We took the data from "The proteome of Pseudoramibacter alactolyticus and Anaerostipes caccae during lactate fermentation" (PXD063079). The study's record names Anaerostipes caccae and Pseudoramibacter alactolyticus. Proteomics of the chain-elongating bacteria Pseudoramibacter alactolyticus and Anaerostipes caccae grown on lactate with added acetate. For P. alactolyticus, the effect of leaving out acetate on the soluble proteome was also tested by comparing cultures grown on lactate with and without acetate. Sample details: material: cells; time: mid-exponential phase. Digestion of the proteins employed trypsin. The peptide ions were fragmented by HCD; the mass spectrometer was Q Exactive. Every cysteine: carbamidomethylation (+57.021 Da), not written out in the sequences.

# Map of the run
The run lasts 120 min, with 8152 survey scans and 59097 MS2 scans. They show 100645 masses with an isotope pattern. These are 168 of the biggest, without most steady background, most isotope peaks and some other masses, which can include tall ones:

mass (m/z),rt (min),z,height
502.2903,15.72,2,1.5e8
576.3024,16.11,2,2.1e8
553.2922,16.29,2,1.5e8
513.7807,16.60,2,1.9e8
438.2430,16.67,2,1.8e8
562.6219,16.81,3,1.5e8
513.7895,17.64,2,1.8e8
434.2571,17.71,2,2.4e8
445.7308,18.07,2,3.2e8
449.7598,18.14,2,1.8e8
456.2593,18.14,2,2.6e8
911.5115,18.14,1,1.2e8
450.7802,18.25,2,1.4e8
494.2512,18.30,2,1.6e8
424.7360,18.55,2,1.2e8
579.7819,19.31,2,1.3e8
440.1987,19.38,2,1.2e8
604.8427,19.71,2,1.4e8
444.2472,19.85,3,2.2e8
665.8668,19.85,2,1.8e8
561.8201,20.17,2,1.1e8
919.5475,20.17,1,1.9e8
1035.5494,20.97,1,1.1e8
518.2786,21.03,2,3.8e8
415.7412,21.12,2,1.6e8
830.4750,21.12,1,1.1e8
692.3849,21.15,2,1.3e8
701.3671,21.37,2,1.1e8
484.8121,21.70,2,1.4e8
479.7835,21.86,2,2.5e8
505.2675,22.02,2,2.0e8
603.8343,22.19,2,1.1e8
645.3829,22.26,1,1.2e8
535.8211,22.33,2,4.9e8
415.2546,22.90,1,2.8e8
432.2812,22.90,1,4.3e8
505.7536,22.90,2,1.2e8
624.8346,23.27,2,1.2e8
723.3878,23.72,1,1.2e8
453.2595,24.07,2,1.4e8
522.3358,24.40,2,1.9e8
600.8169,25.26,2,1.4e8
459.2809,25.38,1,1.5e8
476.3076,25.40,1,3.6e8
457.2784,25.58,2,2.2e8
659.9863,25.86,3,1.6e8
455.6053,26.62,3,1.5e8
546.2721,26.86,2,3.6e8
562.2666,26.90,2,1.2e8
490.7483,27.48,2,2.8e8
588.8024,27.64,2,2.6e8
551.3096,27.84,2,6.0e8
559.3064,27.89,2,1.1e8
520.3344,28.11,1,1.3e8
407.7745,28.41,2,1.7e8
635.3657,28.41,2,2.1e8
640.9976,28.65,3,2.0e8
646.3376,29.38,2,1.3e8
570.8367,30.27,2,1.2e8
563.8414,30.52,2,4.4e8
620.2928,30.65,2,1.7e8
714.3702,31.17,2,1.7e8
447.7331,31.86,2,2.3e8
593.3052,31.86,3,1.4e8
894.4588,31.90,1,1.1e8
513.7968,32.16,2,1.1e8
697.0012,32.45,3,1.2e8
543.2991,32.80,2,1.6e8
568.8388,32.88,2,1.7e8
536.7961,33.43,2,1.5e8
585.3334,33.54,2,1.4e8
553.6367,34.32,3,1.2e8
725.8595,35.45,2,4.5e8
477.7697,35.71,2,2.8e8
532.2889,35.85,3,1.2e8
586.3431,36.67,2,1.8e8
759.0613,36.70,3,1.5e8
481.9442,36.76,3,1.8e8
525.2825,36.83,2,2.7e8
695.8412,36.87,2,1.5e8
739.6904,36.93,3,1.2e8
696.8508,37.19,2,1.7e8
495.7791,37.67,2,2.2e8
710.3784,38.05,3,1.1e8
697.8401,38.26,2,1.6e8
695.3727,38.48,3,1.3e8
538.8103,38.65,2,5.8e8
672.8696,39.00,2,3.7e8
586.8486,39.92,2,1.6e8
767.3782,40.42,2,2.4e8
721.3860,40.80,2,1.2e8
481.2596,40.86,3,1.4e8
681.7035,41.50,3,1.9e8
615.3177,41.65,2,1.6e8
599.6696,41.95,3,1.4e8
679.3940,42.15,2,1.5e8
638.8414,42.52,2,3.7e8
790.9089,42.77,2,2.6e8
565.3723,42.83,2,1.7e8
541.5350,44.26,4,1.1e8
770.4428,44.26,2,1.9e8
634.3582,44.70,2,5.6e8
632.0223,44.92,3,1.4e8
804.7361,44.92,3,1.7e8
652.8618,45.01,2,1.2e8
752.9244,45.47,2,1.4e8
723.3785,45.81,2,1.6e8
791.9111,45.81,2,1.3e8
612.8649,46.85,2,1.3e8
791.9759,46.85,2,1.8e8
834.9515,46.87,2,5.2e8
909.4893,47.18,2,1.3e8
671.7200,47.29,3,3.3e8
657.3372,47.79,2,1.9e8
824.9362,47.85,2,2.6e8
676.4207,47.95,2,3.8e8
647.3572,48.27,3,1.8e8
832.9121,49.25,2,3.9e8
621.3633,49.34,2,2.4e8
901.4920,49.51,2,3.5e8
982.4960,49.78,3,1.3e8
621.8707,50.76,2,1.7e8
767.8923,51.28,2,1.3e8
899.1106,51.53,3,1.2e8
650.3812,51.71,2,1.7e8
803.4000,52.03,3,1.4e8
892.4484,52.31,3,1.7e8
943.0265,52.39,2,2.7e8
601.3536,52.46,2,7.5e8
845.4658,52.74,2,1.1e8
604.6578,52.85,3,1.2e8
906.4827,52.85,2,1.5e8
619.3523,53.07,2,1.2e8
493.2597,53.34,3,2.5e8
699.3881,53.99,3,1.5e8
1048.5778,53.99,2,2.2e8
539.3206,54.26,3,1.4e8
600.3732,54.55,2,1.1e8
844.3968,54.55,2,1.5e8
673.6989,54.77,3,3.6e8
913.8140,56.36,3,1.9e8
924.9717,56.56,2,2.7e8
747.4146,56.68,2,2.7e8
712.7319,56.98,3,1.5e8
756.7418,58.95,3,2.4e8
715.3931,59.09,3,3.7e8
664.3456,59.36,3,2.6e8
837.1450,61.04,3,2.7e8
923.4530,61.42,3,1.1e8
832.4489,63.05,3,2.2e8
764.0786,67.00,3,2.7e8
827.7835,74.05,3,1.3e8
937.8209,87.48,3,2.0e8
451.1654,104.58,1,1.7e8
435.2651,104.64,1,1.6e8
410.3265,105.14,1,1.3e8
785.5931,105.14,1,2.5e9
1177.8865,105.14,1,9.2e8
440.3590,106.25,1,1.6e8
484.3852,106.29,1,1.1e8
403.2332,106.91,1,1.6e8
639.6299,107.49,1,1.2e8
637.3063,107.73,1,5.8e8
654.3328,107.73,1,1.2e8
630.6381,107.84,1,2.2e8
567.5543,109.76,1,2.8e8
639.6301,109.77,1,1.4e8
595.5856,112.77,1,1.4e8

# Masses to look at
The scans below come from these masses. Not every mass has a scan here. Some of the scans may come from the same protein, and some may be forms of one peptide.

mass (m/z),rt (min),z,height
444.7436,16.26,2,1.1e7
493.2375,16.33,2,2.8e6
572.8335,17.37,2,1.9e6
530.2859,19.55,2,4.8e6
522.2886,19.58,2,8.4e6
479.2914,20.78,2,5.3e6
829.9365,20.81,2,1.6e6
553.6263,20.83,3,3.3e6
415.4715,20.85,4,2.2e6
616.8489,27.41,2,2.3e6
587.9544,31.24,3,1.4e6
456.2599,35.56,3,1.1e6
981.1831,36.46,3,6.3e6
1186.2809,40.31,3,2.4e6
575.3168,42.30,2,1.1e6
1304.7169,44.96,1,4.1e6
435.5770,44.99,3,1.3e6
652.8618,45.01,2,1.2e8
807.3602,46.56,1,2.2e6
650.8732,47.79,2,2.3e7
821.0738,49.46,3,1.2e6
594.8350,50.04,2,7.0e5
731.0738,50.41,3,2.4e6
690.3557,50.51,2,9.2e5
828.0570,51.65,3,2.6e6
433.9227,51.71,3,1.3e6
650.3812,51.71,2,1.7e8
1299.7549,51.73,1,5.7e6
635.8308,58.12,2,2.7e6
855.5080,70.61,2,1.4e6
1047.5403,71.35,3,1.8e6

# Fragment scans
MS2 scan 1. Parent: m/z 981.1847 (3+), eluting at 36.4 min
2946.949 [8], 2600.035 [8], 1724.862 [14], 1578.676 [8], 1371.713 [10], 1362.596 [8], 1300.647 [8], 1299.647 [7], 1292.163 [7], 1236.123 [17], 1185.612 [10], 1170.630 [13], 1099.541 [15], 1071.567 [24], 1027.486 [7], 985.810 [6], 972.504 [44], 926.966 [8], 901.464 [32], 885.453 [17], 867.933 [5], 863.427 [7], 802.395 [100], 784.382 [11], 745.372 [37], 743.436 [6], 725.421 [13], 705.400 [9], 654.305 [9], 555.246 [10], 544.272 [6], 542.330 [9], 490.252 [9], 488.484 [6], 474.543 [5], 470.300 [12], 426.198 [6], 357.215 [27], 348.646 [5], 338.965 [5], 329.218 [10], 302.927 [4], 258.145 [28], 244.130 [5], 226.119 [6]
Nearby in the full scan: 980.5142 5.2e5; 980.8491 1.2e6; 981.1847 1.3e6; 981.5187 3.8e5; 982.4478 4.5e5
Ions assigned:
  226.119 PQ internal
  258.145 b3
  329.218 a4
  357.215 b4
  426.198 PQEA internal
  470.300 b5
  490.252 y4
  555.246 PQEAE internal
  725.421 b8-H2O
  743.436 b8
  745.372 y7
  784.382 y8-H2O
  802.395 y8
  885.453 b17++
  901.464 y9
  972.504 y10
  1071.567 y11
  1170.630 y12
  1292.163 y25++
  1724.862 y17
Peptide candidates:
  SGIVLTTASQEKPQEAEVVAVGPGTDEVK at M+2 | 90%

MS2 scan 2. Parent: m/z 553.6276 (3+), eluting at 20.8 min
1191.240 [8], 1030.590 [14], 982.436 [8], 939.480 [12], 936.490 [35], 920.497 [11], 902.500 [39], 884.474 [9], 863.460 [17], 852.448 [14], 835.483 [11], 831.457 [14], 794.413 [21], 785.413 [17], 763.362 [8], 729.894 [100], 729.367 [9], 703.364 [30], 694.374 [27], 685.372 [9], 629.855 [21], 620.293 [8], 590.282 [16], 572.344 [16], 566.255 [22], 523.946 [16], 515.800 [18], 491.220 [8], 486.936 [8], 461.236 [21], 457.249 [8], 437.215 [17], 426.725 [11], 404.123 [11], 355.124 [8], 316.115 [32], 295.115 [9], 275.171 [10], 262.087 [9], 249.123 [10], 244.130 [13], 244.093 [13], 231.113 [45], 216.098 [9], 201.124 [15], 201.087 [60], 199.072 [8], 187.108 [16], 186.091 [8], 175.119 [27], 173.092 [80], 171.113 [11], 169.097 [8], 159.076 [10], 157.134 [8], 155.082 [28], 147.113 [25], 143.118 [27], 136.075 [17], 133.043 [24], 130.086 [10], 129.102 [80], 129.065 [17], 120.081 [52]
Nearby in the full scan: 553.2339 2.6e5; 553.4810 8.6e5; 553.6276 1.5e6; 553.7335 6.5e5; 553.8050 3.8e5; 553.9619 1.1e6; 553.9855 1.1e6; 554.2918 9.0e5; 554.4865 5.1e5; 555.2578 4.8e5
Ions assigned:
  129.065 GA internal
  129.102 y1-H2O
  130.086 y1-NH3
  147.113 y1
  173.092 a2
  201.087 b2
  201.124 y2-NH3
  244.093 GEG internal
  244.130 a3
  275.171 y3
  316.115 AED internal
  461.236 y5
  486.936 y14+++
  515.800 y10++
  572.344 y11++
  590.282 y6
  629.855 y12++
  685.372 y13-H2O++
  694.374 y13++
  703.364 y7
  729.894 y14++
  785.413 y15-H2O++
  794.413 y15++
  831.457 y8
  902.500 y9
  939.480 b9-NH3
  1030.590 y10
Peptide candidates:
  AEAEDIKAKLEGEGAK | 99%

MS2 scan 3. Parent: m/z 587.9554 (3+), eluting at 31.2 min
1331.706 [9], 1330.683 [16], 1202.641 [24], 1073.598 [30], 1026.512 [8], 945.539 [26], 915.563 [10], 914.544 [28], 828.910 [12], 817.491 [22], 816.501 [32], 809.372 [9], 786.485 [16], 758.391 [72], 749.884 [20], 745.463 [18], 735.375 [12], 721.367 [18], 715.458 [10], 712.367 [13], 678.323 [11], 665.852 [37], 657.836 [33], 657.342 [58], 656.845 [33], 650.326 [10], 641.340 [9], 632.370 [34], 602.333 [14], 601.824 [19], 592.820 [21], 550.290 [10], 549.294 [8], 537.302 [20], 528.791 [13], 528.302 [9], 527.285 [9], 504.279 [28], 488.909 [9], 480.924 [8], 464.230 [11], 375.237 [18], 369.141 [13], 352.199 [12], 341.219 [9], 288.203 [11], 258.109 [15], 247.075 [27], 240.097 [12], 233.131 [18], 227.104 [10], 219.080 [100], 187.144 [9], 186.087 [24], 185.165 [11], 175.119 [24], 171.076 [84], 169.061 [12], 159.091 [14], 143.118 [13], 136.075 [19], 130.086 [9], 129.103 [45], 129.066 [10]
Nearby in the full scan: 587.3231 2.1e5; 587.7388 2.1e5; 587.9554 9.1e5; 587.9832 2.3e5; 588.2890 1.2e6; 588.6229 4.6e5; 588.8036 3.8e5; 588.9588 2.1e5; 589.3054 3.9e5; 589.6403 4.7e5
Ions assigned:
  175.119 y1
  186.087 GQ internal
  219.080 a2
  240.097 QE-H2O internal
  247.075 b2
  258.109 QE internal
  288.203 y2
  375.237 y3
  504.279 y4
  528.302 y9-H2O++
  528.791 y9-NH3++
  537.302 y9++
  592.820 y10-H2O++
  601.824 y10++
  632.370 y5
  656.845 y11-H2O++
  657.342 y11-NH3++
  665.852 y11++
  721.367 y12-NH3++
  745.463 y6
  749.884 y13-NH3++
  758.391 y13++
  816.501 y7
  945.539 y8
  1073.598 y9
  1202.641 y10
Peptide candidates:
  DMGQQEQEALKESLR | 99%

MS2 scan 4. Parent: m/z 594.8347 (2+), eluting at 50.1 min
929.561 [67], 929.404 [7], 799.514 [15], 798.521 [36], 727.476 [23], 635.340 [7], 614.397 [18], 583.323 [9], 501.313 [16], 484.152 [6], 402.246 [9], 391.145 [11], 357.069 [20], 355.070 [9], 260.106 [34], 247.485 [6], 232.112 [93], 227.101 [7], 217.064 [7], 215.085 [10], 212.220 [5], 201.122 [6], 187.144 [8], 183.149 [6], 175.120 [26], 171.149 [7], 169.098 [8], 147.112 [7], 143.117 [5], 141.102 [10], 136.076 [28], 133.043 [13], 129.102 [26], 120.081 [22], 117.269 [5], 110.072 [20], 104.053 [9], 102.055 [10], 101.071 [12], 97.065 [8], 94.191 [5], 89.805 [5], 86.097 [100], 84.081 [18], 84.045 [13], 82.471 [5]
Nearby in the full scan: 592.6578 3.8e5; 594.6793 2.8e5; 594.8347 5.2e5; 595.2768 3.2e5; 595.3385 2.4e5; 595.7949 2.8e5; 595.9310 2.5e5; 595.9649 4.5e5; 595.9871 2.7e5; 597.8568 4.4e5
Ions assigned:
  86.097 Imm-L/I
  104.053 Imm-M
  133.043 a1
  175.120 y1
  232.112 a2
  260.106 b2
  391.145 b3
  402.246 y4
  501.313 y5
  614.397 y6
  727.476 y7
  798.521 y8
  929.561 y9
Peptide candidates:
  CVMALLVGAVR | 99%

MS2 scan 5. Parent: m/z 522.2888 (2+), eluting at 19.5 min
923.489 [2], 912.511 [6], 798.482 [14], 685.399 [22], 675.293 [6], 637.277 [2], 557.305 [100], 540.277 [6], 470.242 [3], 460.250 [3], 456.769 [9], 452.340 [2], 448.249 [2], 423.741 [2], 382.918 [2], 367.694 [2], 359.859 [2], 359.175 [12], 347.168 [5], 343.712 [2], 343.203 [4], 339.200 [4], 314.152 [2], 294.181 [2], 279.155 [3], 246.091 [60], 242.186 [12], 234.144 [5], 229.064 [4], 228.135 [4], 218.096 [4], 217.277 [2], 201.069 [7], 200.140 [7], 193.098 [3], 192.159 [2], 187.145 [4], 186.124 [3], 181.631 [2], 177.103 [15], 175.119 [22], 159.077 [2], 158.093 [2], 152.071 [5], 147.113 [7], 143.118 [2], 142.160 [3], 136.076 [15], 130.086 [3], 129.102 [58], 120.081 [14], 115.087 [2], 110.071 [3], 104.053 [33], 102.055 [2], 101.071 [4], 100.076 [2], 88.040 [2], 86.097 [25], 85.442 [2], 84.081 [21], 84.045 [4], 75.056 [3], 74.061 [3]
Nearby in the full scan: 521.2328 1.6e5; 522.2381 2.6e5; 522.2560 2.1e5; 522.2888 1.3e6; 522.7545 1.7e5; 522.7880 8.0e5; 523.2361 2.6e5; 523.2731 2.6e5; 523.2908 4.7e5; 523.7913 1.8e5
Ions assigned:
  84.081 Imm-K-NH3
  86.097 Imm-L/I
  88.040 Imm-D
  104.053 Imm-M
  158.093 y1-NH3
  175.119 y1
  200.140 NL-CO internal
  218.096 a2
  228.135 NL internal
  229.064 b2-NH3
  242.186 LK internal
  246.091 b2
  279.155 y5++
  343.203 y6++
  347.168 y3
  359.175 b3
  448.249 y8-NH3++
  456.769 y8++
  460.250 y4
  470.242 b4-NH3
  540.277 y5-NH3
  557.305 y5
  685.399 y6
  798.482 y7
Peptide candidates:
  MNLKPLGDR | 99%

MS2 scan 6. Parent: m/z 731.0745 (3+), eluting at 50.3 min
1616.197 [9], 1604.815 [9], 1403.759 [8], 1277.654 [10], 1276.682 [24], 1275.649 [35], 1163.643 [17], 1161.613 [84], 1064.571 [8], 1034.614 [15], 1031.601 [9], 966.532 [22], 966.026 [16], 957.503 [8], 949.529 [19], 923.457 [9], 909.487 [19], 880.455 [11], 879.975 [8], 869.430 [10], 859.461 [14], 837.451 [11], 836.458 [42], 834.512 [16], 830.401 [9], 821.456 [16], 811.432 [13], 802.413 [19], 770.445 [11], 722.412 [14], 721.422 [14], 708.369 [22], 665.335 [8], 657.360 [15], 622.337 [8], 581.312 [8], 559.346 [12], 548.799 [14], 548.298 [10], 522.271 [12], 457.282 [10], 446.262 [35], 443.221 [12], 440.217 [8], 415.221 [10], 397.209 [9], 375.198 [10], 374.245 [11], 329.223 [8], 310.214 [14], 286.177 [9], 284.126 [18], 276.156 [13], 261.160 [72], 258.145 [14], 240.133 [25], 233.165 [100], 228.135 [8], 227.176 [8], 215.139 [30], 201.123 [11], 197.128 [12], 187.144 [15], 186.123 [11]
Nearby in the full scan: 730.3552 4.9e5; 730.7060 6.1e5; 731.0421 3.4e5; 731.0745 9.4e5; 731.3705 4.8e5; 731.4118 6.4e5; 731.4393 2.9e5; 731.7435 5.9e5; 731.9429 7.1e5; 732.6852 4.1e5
Ions assigned:
  187.144 LT-CO internal
  197.128 LT-H2O internal
  215.139 LT internal
  227.176 LL internal
  228.135 IN internal
  233.165 a2
  258.145 y2-H2O
  261.160 b2
  276.156 y2
  286.177 TLA internal
  374.245 b3
  415.221 TLAE internal
  440.217 NPDI internal
  446.262 y4
  457.282 b4-H2O
  559.346 y5
  581.312 y10++
  722.412 y6
  770.445 b7-H2O
  802.413 y14++
  836.458 y7
  909.487 y16++
  949.529 y8
  957.503 y17-NH3++
  966.026 y17++
  966.532 y17++ 13C
  1064.571 y9
  1161.613 y10
  1275.649 y11
  1403.759 y12
Peptide candidates:
  FLLTLAEKNPDINYIGIEK | 99%

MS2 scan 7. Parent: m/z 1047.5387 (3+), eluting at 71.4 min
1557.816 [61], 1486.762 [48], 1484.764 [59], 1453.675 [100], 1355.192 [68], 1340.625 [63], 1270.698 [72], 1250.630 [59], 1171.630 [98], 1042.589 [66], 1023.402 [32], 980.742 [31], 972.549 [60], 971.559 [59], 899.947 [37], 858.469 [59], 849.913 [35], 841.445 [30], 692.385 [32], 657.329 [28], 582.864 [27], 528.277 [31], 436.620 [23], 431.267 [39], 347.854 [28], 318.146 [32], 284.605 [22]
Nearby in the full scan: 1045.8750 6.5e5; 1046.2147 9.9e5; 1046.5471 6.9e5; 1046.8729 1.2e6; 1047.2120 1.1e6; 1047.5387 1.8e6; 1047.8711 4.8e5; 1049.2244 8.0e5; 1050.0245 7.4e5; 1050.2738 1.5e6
Ions assigned:
  318.146 PYG internal
  431.267 y4
  528.277 b5
  841.445 y8-NH3
  858.469 y8
  971.559 y9
  1042.589 y10
  1171.630 y11
  1270.698 y12
  1340.625 b11
  1453.675 b12
  1557.816 y15
Peptide candidates:
  LPYGPLYEEDYIKDTAVEAIQEGINVAK at M+2 | 90%

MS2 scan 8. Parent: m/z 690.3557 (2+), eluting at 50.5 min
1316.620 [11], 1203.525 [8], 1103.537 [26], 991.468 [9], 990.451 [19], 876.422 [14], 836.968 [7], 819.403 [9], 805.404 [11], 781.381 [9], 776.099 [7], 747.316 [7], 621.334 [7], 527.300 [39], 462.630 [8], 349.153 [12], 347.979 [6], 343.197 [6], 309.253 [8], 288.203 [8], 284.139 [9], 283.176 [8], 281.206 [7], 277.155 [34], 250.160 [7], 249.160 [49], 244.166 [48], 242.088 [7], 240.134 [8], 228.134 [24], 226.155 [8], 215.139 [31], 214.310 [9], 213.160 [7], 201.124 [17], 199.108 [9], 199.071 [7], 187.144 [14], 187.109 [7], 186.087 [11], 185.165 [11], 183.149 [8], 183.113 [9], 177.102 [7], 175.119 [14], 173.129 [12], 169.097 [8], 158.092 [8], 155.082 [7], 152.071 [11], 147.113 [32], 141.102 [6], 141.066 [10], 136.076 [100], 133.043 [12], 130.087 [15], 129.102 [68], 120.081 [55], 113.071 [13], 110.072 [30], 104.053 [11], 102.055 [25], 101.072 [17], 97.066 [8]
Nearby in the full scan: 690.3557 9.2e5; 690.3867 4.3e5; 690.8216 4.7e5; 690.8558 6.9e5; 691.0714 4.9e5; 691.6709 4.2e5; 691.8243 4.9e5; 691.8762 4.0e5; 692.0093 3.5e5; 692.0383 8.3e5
Ions assigned:
  120.081 Imm-F
  129.102 y1-H2O
  130.087 y1-NH3
  136.076 Imm-Y
  147.113 y1
  226.155 y2-H2O
  228.134 LN internal
  244.166 y2
  249.160 a2
  277.155 b2
  284.139 PW internal
  349.153 NFS internal
  527.300 y4
  876.422 y7
  990.451 y8
  1103.537 y9
Peptide candidates:
  IYLNFSDPWPK | 99%

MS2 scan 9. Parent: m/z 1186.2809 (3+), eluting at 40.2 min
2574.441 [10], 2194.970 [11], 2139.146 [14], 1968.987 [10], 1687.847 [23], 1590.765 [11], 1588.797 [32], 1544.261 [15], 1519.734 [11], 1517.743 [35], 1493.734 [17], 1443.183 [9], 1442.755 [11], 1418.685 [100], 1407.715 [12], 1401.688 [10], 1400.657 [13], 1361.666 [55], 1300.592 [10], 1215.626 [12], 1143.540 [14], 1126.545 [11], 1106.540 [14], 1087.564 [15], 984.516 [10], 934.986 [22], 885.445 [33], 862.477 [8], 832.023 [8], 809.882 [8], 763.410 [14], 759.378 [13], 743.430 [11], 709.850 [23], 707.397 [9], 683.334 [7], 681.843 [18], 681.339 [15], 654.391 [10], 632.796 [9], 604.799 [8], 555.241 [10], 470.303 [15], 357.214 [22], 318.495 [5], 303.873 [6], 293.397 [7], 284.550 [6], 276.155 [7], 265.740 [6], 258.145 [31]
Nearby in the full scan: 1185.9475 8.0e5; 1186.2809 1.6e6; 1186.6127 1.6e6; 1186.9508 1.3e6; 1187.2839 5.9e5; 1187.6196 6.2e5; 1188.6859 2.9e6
Ions assigned:
  258.145 b3
  276.155 y2
  357.214 b4
  470.303 b5
  555.241 PQEAE internal
  632.796 y11++
  654.391 b7-H2O
  681.339 y12++
  681.843 y12++ 13C
  709.850 y13++
  743.430 b8
  759.378 y14++
  763.410 y6
  862.477 y7
  885.445 b17++
  934.986 b18++
  984.516 b19++
  1087.564 b11
  1106.540 y9
  1361.666 y12
  1400.657 y13-H2O
  1418.685 y13
  1517.743 y14
  1588.797 y15
  1687.847 y16
  1968.987 y19-H2O
Peptide candidates:
  SGIVLTTASQEKPQEAEVVAVGPGTDEVKMEVEK at M+1 | 90%

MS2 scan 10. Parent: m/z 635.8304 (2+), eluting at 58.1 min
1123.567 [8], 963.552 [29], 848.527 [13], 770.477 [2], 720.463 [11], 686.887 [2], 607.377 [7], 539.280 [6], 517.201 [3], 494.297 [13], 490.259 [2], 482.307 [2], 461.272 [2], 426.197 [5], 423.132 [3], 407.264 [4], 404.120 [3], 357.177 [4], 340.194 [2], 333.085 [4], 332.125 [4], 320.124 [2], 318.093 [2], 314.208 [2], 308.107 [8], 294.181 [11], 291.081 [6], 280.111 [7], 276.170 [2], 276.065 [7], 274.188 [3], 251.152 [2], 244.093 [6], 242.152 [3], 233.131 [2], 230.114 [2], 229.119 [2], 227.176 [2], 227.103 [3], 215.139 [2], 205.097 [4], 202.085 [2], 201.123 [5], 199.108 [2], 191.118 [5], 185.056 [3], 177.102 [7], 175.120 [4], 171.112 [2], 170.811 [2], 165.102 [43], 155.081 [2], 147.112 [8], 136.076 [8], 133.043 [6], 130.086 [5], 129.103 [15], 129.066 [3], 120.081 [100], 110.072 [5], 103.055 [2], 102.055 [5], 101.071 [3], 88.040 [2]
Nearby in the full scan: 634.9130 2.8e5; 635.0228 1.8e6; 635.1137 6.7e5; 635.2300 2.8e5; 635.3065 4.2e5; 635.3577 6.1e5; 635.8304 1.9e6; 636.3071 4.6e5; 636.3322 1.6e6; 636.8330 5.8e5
Ions assigned:
  88.040 Imm-D
  101.071 GA-CO internal
  120.081 Imm-F
  129.066 GA internal
  129.103 y1-H2O
  130.086 y1-NH3
  133.043 Imm-C(cam)
  147.112 y1
  201.123 LS internal
  227.176 LL internal
  244.093 DGA internal
  276.065 CD internal
  276.170 y2-H2O
  280.111 a2
  294.181 y2
  308.107 b2
  314.208 LLS internal
  333.085 CDG internal
  357.177 DGAL internal
  404.120 CDGA internal
  407.264 y3
  423.132 b3
  461.272 LSLF internal
  494.297 y4
  607.377 y5
  720.463 y6
  848.527 y8
  963.552 y9
  1123.567 y10
Peptide candidates:
  FCDGALLSLFK | 99%

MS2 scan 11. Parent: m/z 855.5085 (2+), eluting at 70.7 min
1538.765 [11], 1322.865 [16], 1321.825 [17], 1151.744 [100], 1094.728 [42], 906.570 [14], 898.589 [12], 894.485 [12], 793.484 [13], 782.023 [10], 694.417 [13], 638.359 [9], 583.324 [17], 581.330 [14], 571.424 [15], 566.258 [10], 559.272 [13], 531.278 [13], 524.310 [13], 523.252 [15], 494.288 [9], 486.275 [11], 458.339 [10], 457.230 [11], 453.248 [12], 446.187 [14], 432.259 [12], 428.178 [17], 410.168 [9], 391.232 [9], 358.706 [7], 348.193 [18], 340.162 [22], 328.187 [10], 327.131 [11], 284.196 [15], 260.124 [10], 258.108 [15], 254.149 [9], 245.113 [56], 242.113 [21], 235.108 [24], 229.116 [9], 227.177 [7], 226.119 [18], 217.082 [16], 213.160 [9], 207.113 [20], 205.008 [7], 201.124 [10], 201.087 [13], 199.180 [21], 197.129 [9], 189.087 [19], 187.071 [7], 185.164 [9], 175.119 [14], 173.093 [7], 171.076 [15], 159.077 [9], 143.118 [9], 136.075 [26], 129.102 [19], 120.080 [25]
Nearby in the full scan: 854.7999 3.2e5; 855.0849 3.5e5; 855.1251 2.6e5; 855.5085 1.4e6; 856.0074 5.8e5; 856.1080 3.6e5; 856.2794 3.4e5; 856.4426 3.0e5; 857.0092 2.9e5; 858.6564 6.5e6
Ions assigned:
  129.102 y1-H2O
  171.076 b2-H2O
  189.087 b2
  242.113 b3-H2O
  254.149 GPV internal
  258.108 AEG internal
  260.124 b3
  328.187 VDL internal
  428.178 b5-H2O
  446.187 b5
  458.339 y4
  524.310 PVDLV internal
  531.278 a6
  559.272 b6
  571.424 y5
  898.589 y8
  1094.728 y10
  1151.744 y11
  1321.825 y13
Peptide candidates:
  TSAEGIGPVDLVIVLVK | 99%

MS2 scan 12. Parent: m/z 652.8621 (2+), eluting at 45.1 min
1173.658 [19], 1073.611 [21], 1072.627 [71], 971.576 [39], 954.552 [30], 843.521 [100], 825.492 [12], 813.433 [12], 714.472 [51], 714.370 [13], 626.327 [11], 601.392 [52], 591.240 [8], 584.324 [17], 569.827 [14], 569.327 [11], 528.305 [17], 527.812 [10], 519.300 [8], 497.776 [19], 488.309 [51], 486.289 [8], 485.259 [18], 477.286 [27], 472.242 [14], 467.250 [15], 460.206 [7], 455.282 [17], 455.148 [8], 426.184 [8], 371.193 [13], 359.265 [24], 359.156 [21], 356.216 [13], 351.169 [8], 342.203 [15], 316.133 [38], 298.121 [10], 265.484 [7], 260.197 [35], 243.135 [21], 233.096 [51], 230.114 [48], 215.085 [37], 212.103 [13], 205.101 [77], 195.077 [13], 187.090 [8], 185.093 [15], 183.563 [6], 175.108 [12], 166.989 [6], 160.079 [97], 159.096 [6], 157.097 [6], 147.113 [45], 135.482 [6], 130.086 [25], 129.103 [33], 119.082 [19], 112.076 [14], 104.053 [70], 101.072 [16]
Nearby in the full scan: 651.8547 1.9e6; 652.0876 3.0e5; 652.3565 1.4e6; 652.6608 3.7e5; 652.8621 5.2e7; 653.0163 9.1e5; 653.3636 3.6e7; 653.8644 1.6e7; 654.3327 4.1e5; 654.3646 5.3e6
Ions assigned:
  101.072 Imm-Q
  104.053 Imm-M
  129.103 y1-H2O
  130.086 y1-NH3
  147.113 y1
  205.101 a2
  212.103 TQ-H2O internal
  215.085 b2-H2O
  230.114 TQ internal
  233.096 b2
  243.135 EI internal
  260.197 y2
  316.133 b3-H2O
  342.203 IEV internal
  356.216 EII internal
  359.156 TQE internal
  359.265 y3
  371.193 QEI internal
  460.206 TTQE internal
  472.242 TQEI internal
  477.286 y8-H2O++
  485.259 EIIE internal
  486.289 y8++
  488.309 y4
  527.812 y9-H2O++
  528.305 y9-NH3++
  591.240 b5
  601.392 y5
  714.472 y6
  843.521 y7
  954.552 y8-NH3
  971.576 y8
  1072.627 y9
  1173.658 y10
Peptide candidates:
  MTTQEIIEVIK | 99%

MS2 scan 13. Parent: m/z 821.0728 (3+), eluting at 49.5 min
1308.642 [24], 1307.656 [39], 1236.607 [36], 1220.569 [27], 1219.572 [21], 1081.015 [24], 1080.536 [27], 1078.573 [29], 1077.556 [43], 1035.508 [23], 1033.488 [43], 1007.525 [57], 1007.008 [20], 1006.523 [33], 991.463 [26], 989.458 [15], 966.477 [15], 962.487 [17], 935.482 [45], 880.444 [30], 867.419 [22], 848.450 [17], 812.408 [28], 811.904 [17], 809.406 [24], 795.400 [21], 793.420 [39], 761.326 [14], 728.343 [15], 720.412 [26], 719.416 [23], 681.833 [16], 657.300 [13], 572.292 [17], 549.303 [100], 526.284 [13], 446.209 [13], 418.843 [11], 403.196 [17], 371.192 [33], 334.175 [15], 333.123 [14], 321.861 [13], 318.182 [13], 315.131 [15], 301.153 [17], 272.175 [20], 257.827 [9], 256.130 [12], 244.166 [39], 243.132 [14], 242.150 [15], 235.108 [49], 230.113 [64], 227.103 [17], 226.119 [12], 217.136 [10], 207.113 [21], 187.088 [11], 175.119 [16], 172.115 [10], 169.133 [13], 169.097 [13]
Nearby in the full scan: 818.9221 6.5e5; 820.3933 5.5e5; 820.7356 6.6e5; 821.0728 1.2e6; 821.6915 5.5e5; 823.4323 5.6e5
Ions assigned:
  230.113 AAS internal
  256.130 PGT internal
  403.196 PGTF internal
  549.303 y5
  719.416 y7
  848.450 y8
  935.482 y9
  1006.523 y10
  1007.525 y10 13C
  1033.488 b9
  1077.556 y11
  1219.572 b10
  1220.569 b10 13C
Peptide candidates:
  LKSEDPEYAWYAASEGLPGTFK at M+2 | 90%

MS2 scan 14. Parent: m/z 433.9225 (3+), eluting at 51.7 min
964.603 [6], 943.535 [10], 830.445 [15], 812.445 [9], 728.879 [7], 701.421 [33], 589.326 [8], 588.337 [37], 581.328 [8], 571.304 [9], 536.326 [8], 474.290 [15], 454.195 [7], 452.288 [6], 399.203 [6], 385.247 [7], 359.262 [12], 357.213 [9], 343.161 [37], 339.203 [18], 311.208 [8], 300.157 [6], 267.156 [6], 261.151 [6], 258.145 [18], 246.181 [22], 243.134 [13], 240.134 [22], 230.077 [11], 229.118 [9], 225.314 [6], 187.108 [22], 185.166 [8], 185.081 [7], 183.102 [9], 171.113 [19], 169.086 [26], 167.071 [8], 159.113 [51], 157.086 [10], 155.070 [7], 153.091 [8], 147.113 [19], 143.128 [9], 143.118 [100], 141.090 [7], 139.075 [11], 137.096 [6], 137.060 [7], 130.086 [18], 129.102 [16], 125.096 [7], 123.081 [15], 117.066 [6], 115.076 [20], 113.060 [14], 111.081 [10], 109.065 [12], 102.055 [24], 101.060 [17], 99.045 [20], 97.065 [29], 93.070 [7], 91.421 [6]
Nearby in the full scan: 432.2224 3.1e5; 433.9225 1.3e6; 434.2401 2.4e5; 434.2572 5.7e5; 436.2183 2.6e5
Ions assigned:
  102.055 Imm-E
  129.102 y1-H2O
  130.086 y1-NH3
  143.118 a2
  147.113 y1
  159.113 SV-CO internal
  171.113 b2
  187.108 SV internal
  229.118 DL internal
  230.077 ND internal
  240.134 b3-H2O
  243.134 LE internal
  246.181 y2
  258.145 b3
  339.203 b4-H2O
  343.161 LND internal
  357.213 b4
  359.262 y3
  452.288 b5-H2O
  474.290 y4
  571.304 y5-NH3
  581.328 b6-H2O
  588.337 y5
  701.421 y6
  812.445 y7-H2O
  830.445 y7
  943.535 y8
Peptide candidates:
  GLSVLELNDLVK | 99%

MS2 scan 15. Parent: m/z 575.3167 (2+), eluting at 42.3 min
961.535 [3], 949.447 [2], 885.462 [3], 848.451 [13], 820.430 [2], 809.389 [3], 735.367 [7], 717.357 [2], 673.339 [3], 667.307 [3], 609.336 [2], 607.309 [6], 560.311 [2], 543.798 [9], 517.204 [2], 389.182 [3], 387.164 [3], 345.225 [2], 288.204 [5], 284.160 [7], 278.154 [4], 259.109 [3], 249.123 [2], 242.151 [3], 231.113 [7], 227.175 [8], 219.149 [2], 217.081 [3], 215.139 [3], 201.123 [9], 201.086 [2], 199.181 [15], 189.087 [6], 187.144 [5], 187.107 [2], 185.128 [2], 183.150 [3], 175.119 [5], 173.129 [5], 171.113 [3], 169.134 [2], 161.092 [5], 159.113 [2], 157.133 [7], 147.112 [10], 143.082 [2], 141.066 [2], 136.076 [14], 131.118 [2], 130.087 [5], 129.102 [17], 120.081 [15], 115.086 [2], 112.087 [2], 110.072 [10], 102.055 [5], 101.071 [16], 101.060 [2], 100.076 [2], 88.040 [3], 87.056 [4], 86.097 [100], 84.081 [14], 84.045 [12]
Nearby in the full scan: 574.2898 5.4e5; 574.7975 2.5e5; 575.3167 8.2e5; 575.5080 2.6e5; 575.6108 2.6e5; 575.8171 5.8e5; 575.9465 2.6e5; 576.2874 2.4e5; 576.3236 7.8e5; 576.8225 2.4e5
Ions assigned:
  84.045 Imm-E-H2O
  84.081 Imm-K-NH3
  86.097 Imm-L/I
  101.071 Imm-Q
  102.055 Imm-E
  129.102 y1-H2O
  130.087 y1-NH3
  147.112 y1
  161.092 a2
  189.087 b2
  278.154 y2
  284.160 b3-H2O
  389.182 y3-H2O
  607.309 y5
  717.357 y6-H2O
  735.367 y6
  848.451 y7
  961.535 y8
Peptide candidates:
  TSILQSLEMK | 99%

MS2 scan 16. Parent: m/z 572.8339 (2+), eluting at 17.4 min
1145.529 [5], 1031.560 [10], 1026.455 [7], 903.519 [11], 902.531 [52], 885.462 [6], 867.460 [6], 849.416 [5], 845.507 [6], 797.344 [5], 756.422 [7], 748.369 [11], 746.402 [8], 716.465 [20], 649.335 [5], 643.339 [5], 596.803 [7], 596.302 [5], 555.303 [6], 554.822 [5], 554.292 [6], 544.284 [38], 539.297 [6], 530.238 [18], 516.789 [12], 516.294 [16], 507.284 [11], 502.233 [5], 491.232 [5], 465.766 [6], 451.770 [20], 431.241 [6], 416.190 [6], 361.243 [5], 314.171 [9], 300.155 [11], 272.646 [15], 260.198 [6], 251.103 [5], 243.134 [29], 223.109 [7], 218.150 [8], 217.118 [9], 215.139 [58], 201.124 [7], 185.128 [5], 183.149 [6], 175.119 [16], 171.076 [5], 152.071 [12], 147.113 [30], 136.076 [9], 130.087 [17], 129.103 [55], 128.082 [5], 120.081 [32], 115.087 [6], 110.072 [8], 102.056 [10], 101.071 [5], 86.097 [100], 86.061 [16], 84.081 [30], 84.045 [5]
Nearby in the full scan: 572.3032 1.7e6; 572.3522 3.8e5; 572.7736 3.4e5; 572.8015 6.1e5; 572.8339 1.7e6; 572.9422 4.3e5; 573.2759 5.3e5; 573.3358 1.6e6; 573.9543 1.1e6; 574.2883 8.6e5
Ions assigned:
  84.045 Imm-E-H2O
  84.081 Imm-K-NH3
  86.097 Imm-L/I
  102.056 Imm-E
  129.103 y1-H2O
  130.087 y1-NH3
  147.113 y1
  201.124 VT internal
  215.139 a2
  243.134 b2
  260.198 y2
  300.155 b3
  361.243 y3
  451.770 y9++
  507.284 y10-H2O++
  516.294 y10++
  716.465 y7
  845.507 y8
  867.460 b9-H2O
  885.462 b9
  902.531 y9
  1031.560 y10
Peptide candidates:
  LEGEGAKVTLK | 99%

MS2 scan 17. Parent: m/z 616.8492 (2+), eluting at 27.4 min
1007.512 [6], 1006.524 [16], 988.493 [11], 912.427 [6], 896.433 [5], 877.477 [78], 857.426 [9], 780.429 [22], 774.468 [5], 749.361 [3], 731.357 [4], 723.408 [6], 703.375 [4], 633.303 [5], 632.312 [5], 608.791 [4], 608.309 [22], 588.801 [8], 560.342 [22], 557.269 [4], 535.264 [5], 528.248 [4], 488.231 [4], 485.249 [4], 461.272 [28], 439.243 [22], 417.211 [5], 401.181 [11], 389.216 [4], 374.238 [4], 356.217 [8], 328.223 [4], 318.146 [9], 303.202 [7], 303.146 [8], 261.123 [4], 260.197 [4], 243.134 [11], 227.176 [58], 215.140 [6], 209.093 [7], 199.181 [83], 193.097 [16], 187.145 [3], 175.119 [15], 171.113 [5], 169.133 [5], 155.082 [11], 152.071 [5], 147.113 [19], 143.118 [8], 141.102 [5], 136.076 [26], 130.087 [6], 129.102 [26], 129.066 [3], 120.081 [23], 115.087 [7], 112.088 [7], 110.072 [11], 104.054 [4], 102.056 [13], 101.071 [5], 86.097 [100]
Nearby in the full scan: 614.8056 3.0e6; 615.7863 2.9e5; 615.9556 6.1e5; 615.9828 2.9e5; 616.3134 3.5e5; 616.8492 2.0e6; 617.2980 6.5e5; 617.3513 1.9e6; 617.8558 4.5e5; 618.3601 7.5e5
Ions assigned:
  86.097 Imm-L/I
  101.071 AG-CO internal
  102.056 Imm-E
  129.066 AG internal
  129.102 y1-H2O
  130.087 y1-NH3
  136.076 Imm-Y
  147.113 y1
  155.082 PG internal
  199.181 a2
  215.140 LE-CO internal
  227.176 b2
  243.134 LE internal
  303.202 y3
  318.146 PGY internal
  328.223 a3
  356.217 b3
  374.238 y4
  417.211 PGYV internal
  439.243 y9++
  461.272 y5
  560.342 y6
  723.408 y7
  780.429 y8
  877.477 y9
  1006.524 y10
Peptide candidates:
  LLEPGYVSAGVK | 99%

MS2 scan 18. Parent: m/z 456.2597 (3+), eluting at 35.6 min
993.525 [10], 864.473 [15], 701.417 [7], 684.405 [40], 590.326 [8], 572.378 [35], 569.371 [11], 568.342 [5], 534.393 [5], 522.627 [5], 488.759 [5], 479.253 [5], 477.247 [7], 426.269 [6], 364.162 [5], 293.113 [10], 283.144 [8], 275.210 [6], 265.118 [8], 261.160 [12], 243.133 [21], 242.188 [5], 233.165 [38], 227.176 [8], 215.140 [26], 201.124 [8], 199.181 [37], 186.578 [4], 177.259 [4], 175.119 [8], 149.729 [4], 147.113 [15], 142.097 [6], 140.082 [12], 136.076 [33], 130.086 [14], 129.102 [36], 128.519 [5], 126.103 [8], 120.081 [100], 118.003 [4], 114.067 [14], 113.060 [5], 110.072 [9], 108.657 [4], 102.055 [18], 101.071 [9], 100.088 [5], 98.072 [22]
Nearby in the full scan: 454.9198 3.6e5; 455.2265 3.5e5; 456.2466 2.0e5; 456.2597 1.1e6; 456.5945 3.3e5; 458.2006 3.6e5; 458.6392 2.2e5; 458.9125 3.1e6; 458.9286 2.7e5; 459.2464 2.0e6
Ions assigned:
  102.055 Imm-E
  120.081 Imm-F
  129.102 y1-H2O
  130.086 y1-NH3
  136.076 Imm-Y
  147.113 y1
  199.181 LL-CO internal
  201.124 SL internal
  215.140 LE-CO internal
  227.176 LL internal
  233.165 a2
  242.188 LK internal
  243.133 LE internal
  261.160 b2
  265.118 EY-CO internal
  275.210 y2
  293.113 EY internal
  426.269 PSLK internal
  488.759 y8-NH3++
  572.378 y5
  701.417 y6
  864.473 y7
  993.525 y8
Peptide candidates:
  FLLEYEPSLKK | 98%

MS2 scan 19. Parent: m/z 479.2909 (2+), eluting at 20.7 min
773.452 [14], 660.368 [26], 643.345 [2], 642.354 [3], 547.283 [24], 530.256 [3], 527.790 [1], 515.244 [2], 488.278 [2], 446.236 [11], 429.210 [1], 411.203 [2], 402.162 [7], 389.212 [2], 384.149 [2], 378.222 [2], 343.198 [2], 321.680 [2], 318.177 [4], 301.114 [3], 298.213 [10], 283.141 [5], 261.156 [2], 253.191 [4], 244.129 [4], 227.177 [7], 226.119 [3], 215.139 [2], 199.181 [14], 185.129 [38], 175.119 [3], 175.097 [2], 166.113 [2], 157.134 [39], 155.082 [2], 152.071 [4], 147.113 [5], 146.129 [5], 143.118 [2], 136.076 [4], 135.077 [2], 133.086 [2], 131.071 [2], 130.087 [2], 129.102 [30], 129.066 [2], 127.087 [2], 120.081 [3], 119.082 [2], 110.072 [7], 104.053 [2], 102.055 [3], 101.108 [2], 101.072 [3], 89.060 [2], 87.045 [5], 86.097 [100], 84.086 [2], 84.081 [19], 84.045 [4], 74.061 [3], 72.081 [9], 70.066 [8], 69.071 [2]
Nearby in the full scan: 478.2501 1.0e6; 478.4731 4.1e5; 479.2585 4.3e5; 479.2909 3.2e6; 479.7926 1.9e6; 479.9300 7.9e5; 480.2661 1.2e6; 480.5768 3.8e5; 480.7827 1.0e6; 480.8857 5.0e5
Ions assigned:
  72.081 Imm-V
  74.061 Imm-T
  84.081 Imm-K-NH3
  86.097 Imm-L/I
  101.072 GA-CO internal
  101.108 Imm-K
  129.066 GA internal
  129.102 y1-H2O
  130.087 y1-NH3
  147.113 y1
  157.134 a2
  185.129 b2
  244.129 y6-NH3++
  298.213 b3
  321.680 y8-H2O++
  378.222 y9-H2O++
  642.354 y8-H2O
  643.345 y8-NH3
  660.368 y8
  773.452 y9
Peptide candidates:
  IALVGATGAGK | 25%

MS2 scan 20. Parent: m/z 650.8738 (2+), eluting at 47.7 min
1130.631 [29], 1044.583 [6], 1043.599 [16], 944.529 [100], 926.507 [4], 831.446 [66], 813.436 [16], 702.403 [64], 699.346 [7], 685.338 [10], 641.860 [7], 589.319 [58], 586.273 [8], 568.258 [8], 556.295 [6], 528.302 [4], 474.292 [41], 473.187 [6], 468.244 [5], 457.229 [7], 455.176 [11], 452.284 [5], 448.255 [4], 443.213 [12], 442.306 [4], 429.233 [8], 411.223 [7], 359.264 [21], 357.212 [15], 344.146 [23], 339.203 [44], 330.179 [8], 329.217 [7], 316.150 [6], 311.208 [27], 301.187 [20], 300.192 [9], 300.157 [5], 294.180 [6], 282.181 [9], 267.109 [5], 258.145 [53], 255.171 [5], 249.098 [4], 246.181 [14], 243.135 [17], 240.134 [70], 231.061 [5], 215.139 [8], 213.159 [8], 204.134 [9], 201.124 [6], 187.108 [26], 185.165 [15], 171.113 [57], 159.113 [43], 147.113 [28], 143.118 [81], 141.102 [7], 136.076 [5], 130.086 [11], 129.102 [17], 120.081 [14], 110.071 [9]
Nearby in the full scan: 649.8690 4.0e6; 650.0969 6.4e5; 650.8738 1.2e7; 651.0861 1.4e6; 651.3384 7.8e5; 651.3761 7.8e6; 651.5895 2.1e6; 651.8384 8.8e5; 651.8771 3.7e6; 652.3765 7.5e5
Compared with scan 14, this peptide measures about 0.99 Da heavier. The peaks in common include that scan's b2, b3, b4, y1, y2, y3 and y4. Moved by the same mass: that scan's y5 to 589.319, y6 to 702.403, y7 to 831.446, y8 to 944.529.
Ions assigned:
  129.102 y1-H2O
  130.086 y1-NH3
  143.118 a2
  147.113 y1
  159.113 SV-CO internal
  171.113 b2
  185.165 VL-CO internal
  187.108 SV internal
  201.124 LS internal
  213.159 VL internal
  215.139 LE-CO internal
  231.061 N(deam)D internal
  240.134 b3-H2O
  243.135 LE internal
  246.181 y2
  258.145 b3
  282.181 LSV-H2O internal
  300.192 LSV internal
  329.217 a4
  339.203 b4-H2O
  344.146 LN(deam)D internal
  357.212 b4
  359.264 y3
  429.233 SVLE internal
  443.213 N(deam)DLV internal
  452.284 b5-H2O
  457.229 LN(deam)DL internal
  473.187 ELN(deam)D internal
  474.292 y4
  589.319 y5
  641.860 prec-H2O++
  702.403 y6
  813.436 y7-H2O
  831.446 y7
  944.529 y8
  1043.599 y9
  1130.631 y10
Peptide candidates:
  GLSVLELN(deam)DLVK | 99%

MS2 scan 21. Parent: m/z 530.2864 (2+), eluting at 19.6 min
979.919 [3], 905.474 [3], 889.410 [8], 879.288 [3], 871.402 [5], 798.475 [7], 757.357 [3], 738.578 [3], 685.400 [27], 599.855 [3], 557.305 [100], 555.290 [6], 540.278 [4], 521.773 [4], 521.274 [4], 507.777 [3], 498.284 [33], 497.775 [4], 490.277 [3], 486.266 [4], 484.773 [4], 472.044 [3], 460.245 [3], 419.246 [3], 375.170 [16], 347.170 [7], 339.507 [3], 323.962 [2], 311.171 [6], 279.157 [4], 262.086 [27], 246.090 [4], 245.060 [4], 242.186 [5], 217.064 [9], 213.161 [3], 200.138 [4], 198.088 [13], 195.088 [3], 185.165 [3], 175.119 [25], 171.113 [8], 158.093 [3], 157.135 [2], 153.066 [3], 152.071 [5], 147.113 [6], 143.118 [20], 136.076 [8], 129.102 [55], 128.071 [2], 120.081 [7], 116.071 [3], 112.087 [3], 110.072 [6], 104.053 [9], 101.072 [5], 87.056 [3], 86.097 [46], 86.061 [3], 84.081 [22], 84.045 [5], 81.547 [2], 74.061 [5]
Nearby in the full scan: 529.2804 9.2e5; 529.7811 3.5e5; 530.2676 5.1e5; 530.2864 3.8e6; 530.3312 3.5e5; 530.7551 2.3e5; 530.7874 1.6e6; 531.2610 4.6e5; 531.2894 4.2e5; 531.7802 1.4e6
Against scan 5, this peptide measures about 16.00 Da heavier. Shared peaks include that scan's y1, y3, y5, y5++ and y6. Shifted by that mass: that scan's b2 to 262.086, b3 to 375.170.
Ions assigned:
  84.081 Imm-K-NH3
  86.097 Imm-L/I
  87.056 Imm-N
  104.053 Imm-M
  112.087 Imm-R-NH3
  143.118 LG-CO internal
  158.093 y1-NH3
  171.113 LG internal
  175.119 y1
  198.088 b2-CH4SO
  242.186 LK internal
  245.060 b2-NH3
  262.086 b2
  279.157 y5++
  311.171 b3-CH4SO
  347.170 y3
  375.170 b3
  498.284 prec-CH4SO++
  521.274 prec-H2O++
  521.773 prec-NH3++
  540.278 y5-NH3
  557.305 y5
  685.400 y6
Peptide candidates:
  M(ox)NLKPLGDR | 99%

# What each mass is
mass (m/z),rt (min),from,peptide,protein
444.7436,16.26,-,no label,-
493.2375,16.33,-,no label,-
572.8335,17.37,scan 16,LEGEGAKVTLK,rplL
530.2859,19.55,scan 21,M(ox)NLKPLGDR,groS
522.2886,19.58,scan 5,MNLKPLGDR,groS
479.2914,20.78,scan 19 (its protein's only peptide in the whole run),IALVGATGAGK (only a guess),"ABC transporter, ATP-binding protein (E6MJP3), if the peptide is right (rests on one peptide)"
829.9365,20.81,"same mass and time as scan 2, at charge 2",AEAEDIKAKLEGEGAK,rplL
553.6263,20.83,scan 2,AEAEDIKAKLEGEGAK,rplL
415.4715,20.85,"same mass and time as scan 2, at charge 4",AEAEDIKAKLEGEGAK,rplL
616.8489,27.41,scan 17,LLEPGYVSAGVK,2-dehydropantoate 2-reductase (B0MDU7)
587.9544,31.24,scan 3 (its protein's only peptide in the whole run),DMGQQEQEALKESLR,"Transcriptional regulator, MarR family (B0MIP4) (rests on one peptide)"
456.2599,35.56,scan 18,FLLEYEPSLKK,2-dehydropantoate 2-reductase (B0MDU7)
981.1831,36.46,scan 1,SGIVLTTASQEKPQEAEVVAVGPGTDEVK at M+2,groS
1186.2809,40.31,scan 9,SGIVLTTASQEKPQEAEVVAVGPGTDEVKMEVEK at M+1,groS
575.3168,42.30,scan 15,TSILQSLEMK,2-dehydropantoate 2-reductase (B0MDU7)
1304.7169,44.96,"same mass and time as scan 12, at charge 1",MTTQEIIEVIK,rplL
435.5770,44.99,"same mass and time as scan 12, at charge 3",MTTQEIIEVIK,rplL
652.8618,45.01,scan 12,MTTQEIIEVIK,rplL
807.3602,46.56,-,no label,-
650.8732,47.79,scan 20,GLSVLELN(deam)DLVK,rplL
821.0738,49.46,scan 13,LKSEDPEYAWYAASEGLPGTFK at M+2,2-dehydropantoate 2-reductase (B0MDU7)
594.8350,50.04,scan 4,CVMALLVGAVR,Uncharacterized protein (B0MAY8)
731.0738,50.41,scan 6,FLLTLAEKNPDINYIGIEK,trmB
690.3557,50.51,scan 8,IYLNFSDPWPK,trmB
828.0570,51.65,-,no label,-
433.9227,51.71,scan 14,GLSVLELNDLVK,rplL
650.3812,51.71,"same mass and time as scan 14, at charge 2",GLSVLELNDLVK,rplL
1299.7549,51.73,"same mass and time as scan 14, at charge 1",GLSVLELNDLVK,rplL
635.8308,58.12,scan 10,FCDGALLSLFK,Uncharacterized protein (B0MAY8)
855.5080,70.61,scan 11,TSAEGIGPVDLVIVLVK,2-dehydropantoate 2-reductase (B0MDU7)
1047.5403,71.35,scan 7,LPYGPLYEEDYIKDTAVEAIQEGINVAK at M+2,2-dehydropantoate 2-reductase (B0MDU7)

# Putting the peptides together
- Scans 1, 5, 9 and 21: 3 peptides of Co-chaperonin GroES (groS, B0MGN9, Anaerostipes caccae). These scans cover residues 1-9 and 23-56 of its 90 residues.
- Scans 2, 12, 14, 16 and 20: 4 peptides of Large ribosomal subunit protein bL12 (rplL, B0MHE4, Anaerostipes caccae). These scans cover residues 1-23 and 103-122 of its 122 residues.
- Scans 4 and 10: 2 peptides of Uncharacterized protein (ANACAC_00714, B0MAY8, Anaerostipes caccae). These scans cover residues 95-105 and 109-119 of its 134 residues.
- Scans 6 and 8: 2 peptides of tRNA (guanine-N(7)-)-methyltransferase (trmB, B0MFM1, Anaerostipes caccae). These scans cover residues 51-69 and 111-121 of its 211 residues.
- Scans 7, 11, 13, 15, 17 and 18: 6 peptides of 2-dehydropantoate 2-reductase (ANACAC_01740, B0MDU7, Anaerostipes caccae). These scans cover residues 61-77, 133-144, 204-231, 237-268 and 307-317 of its 317 residues.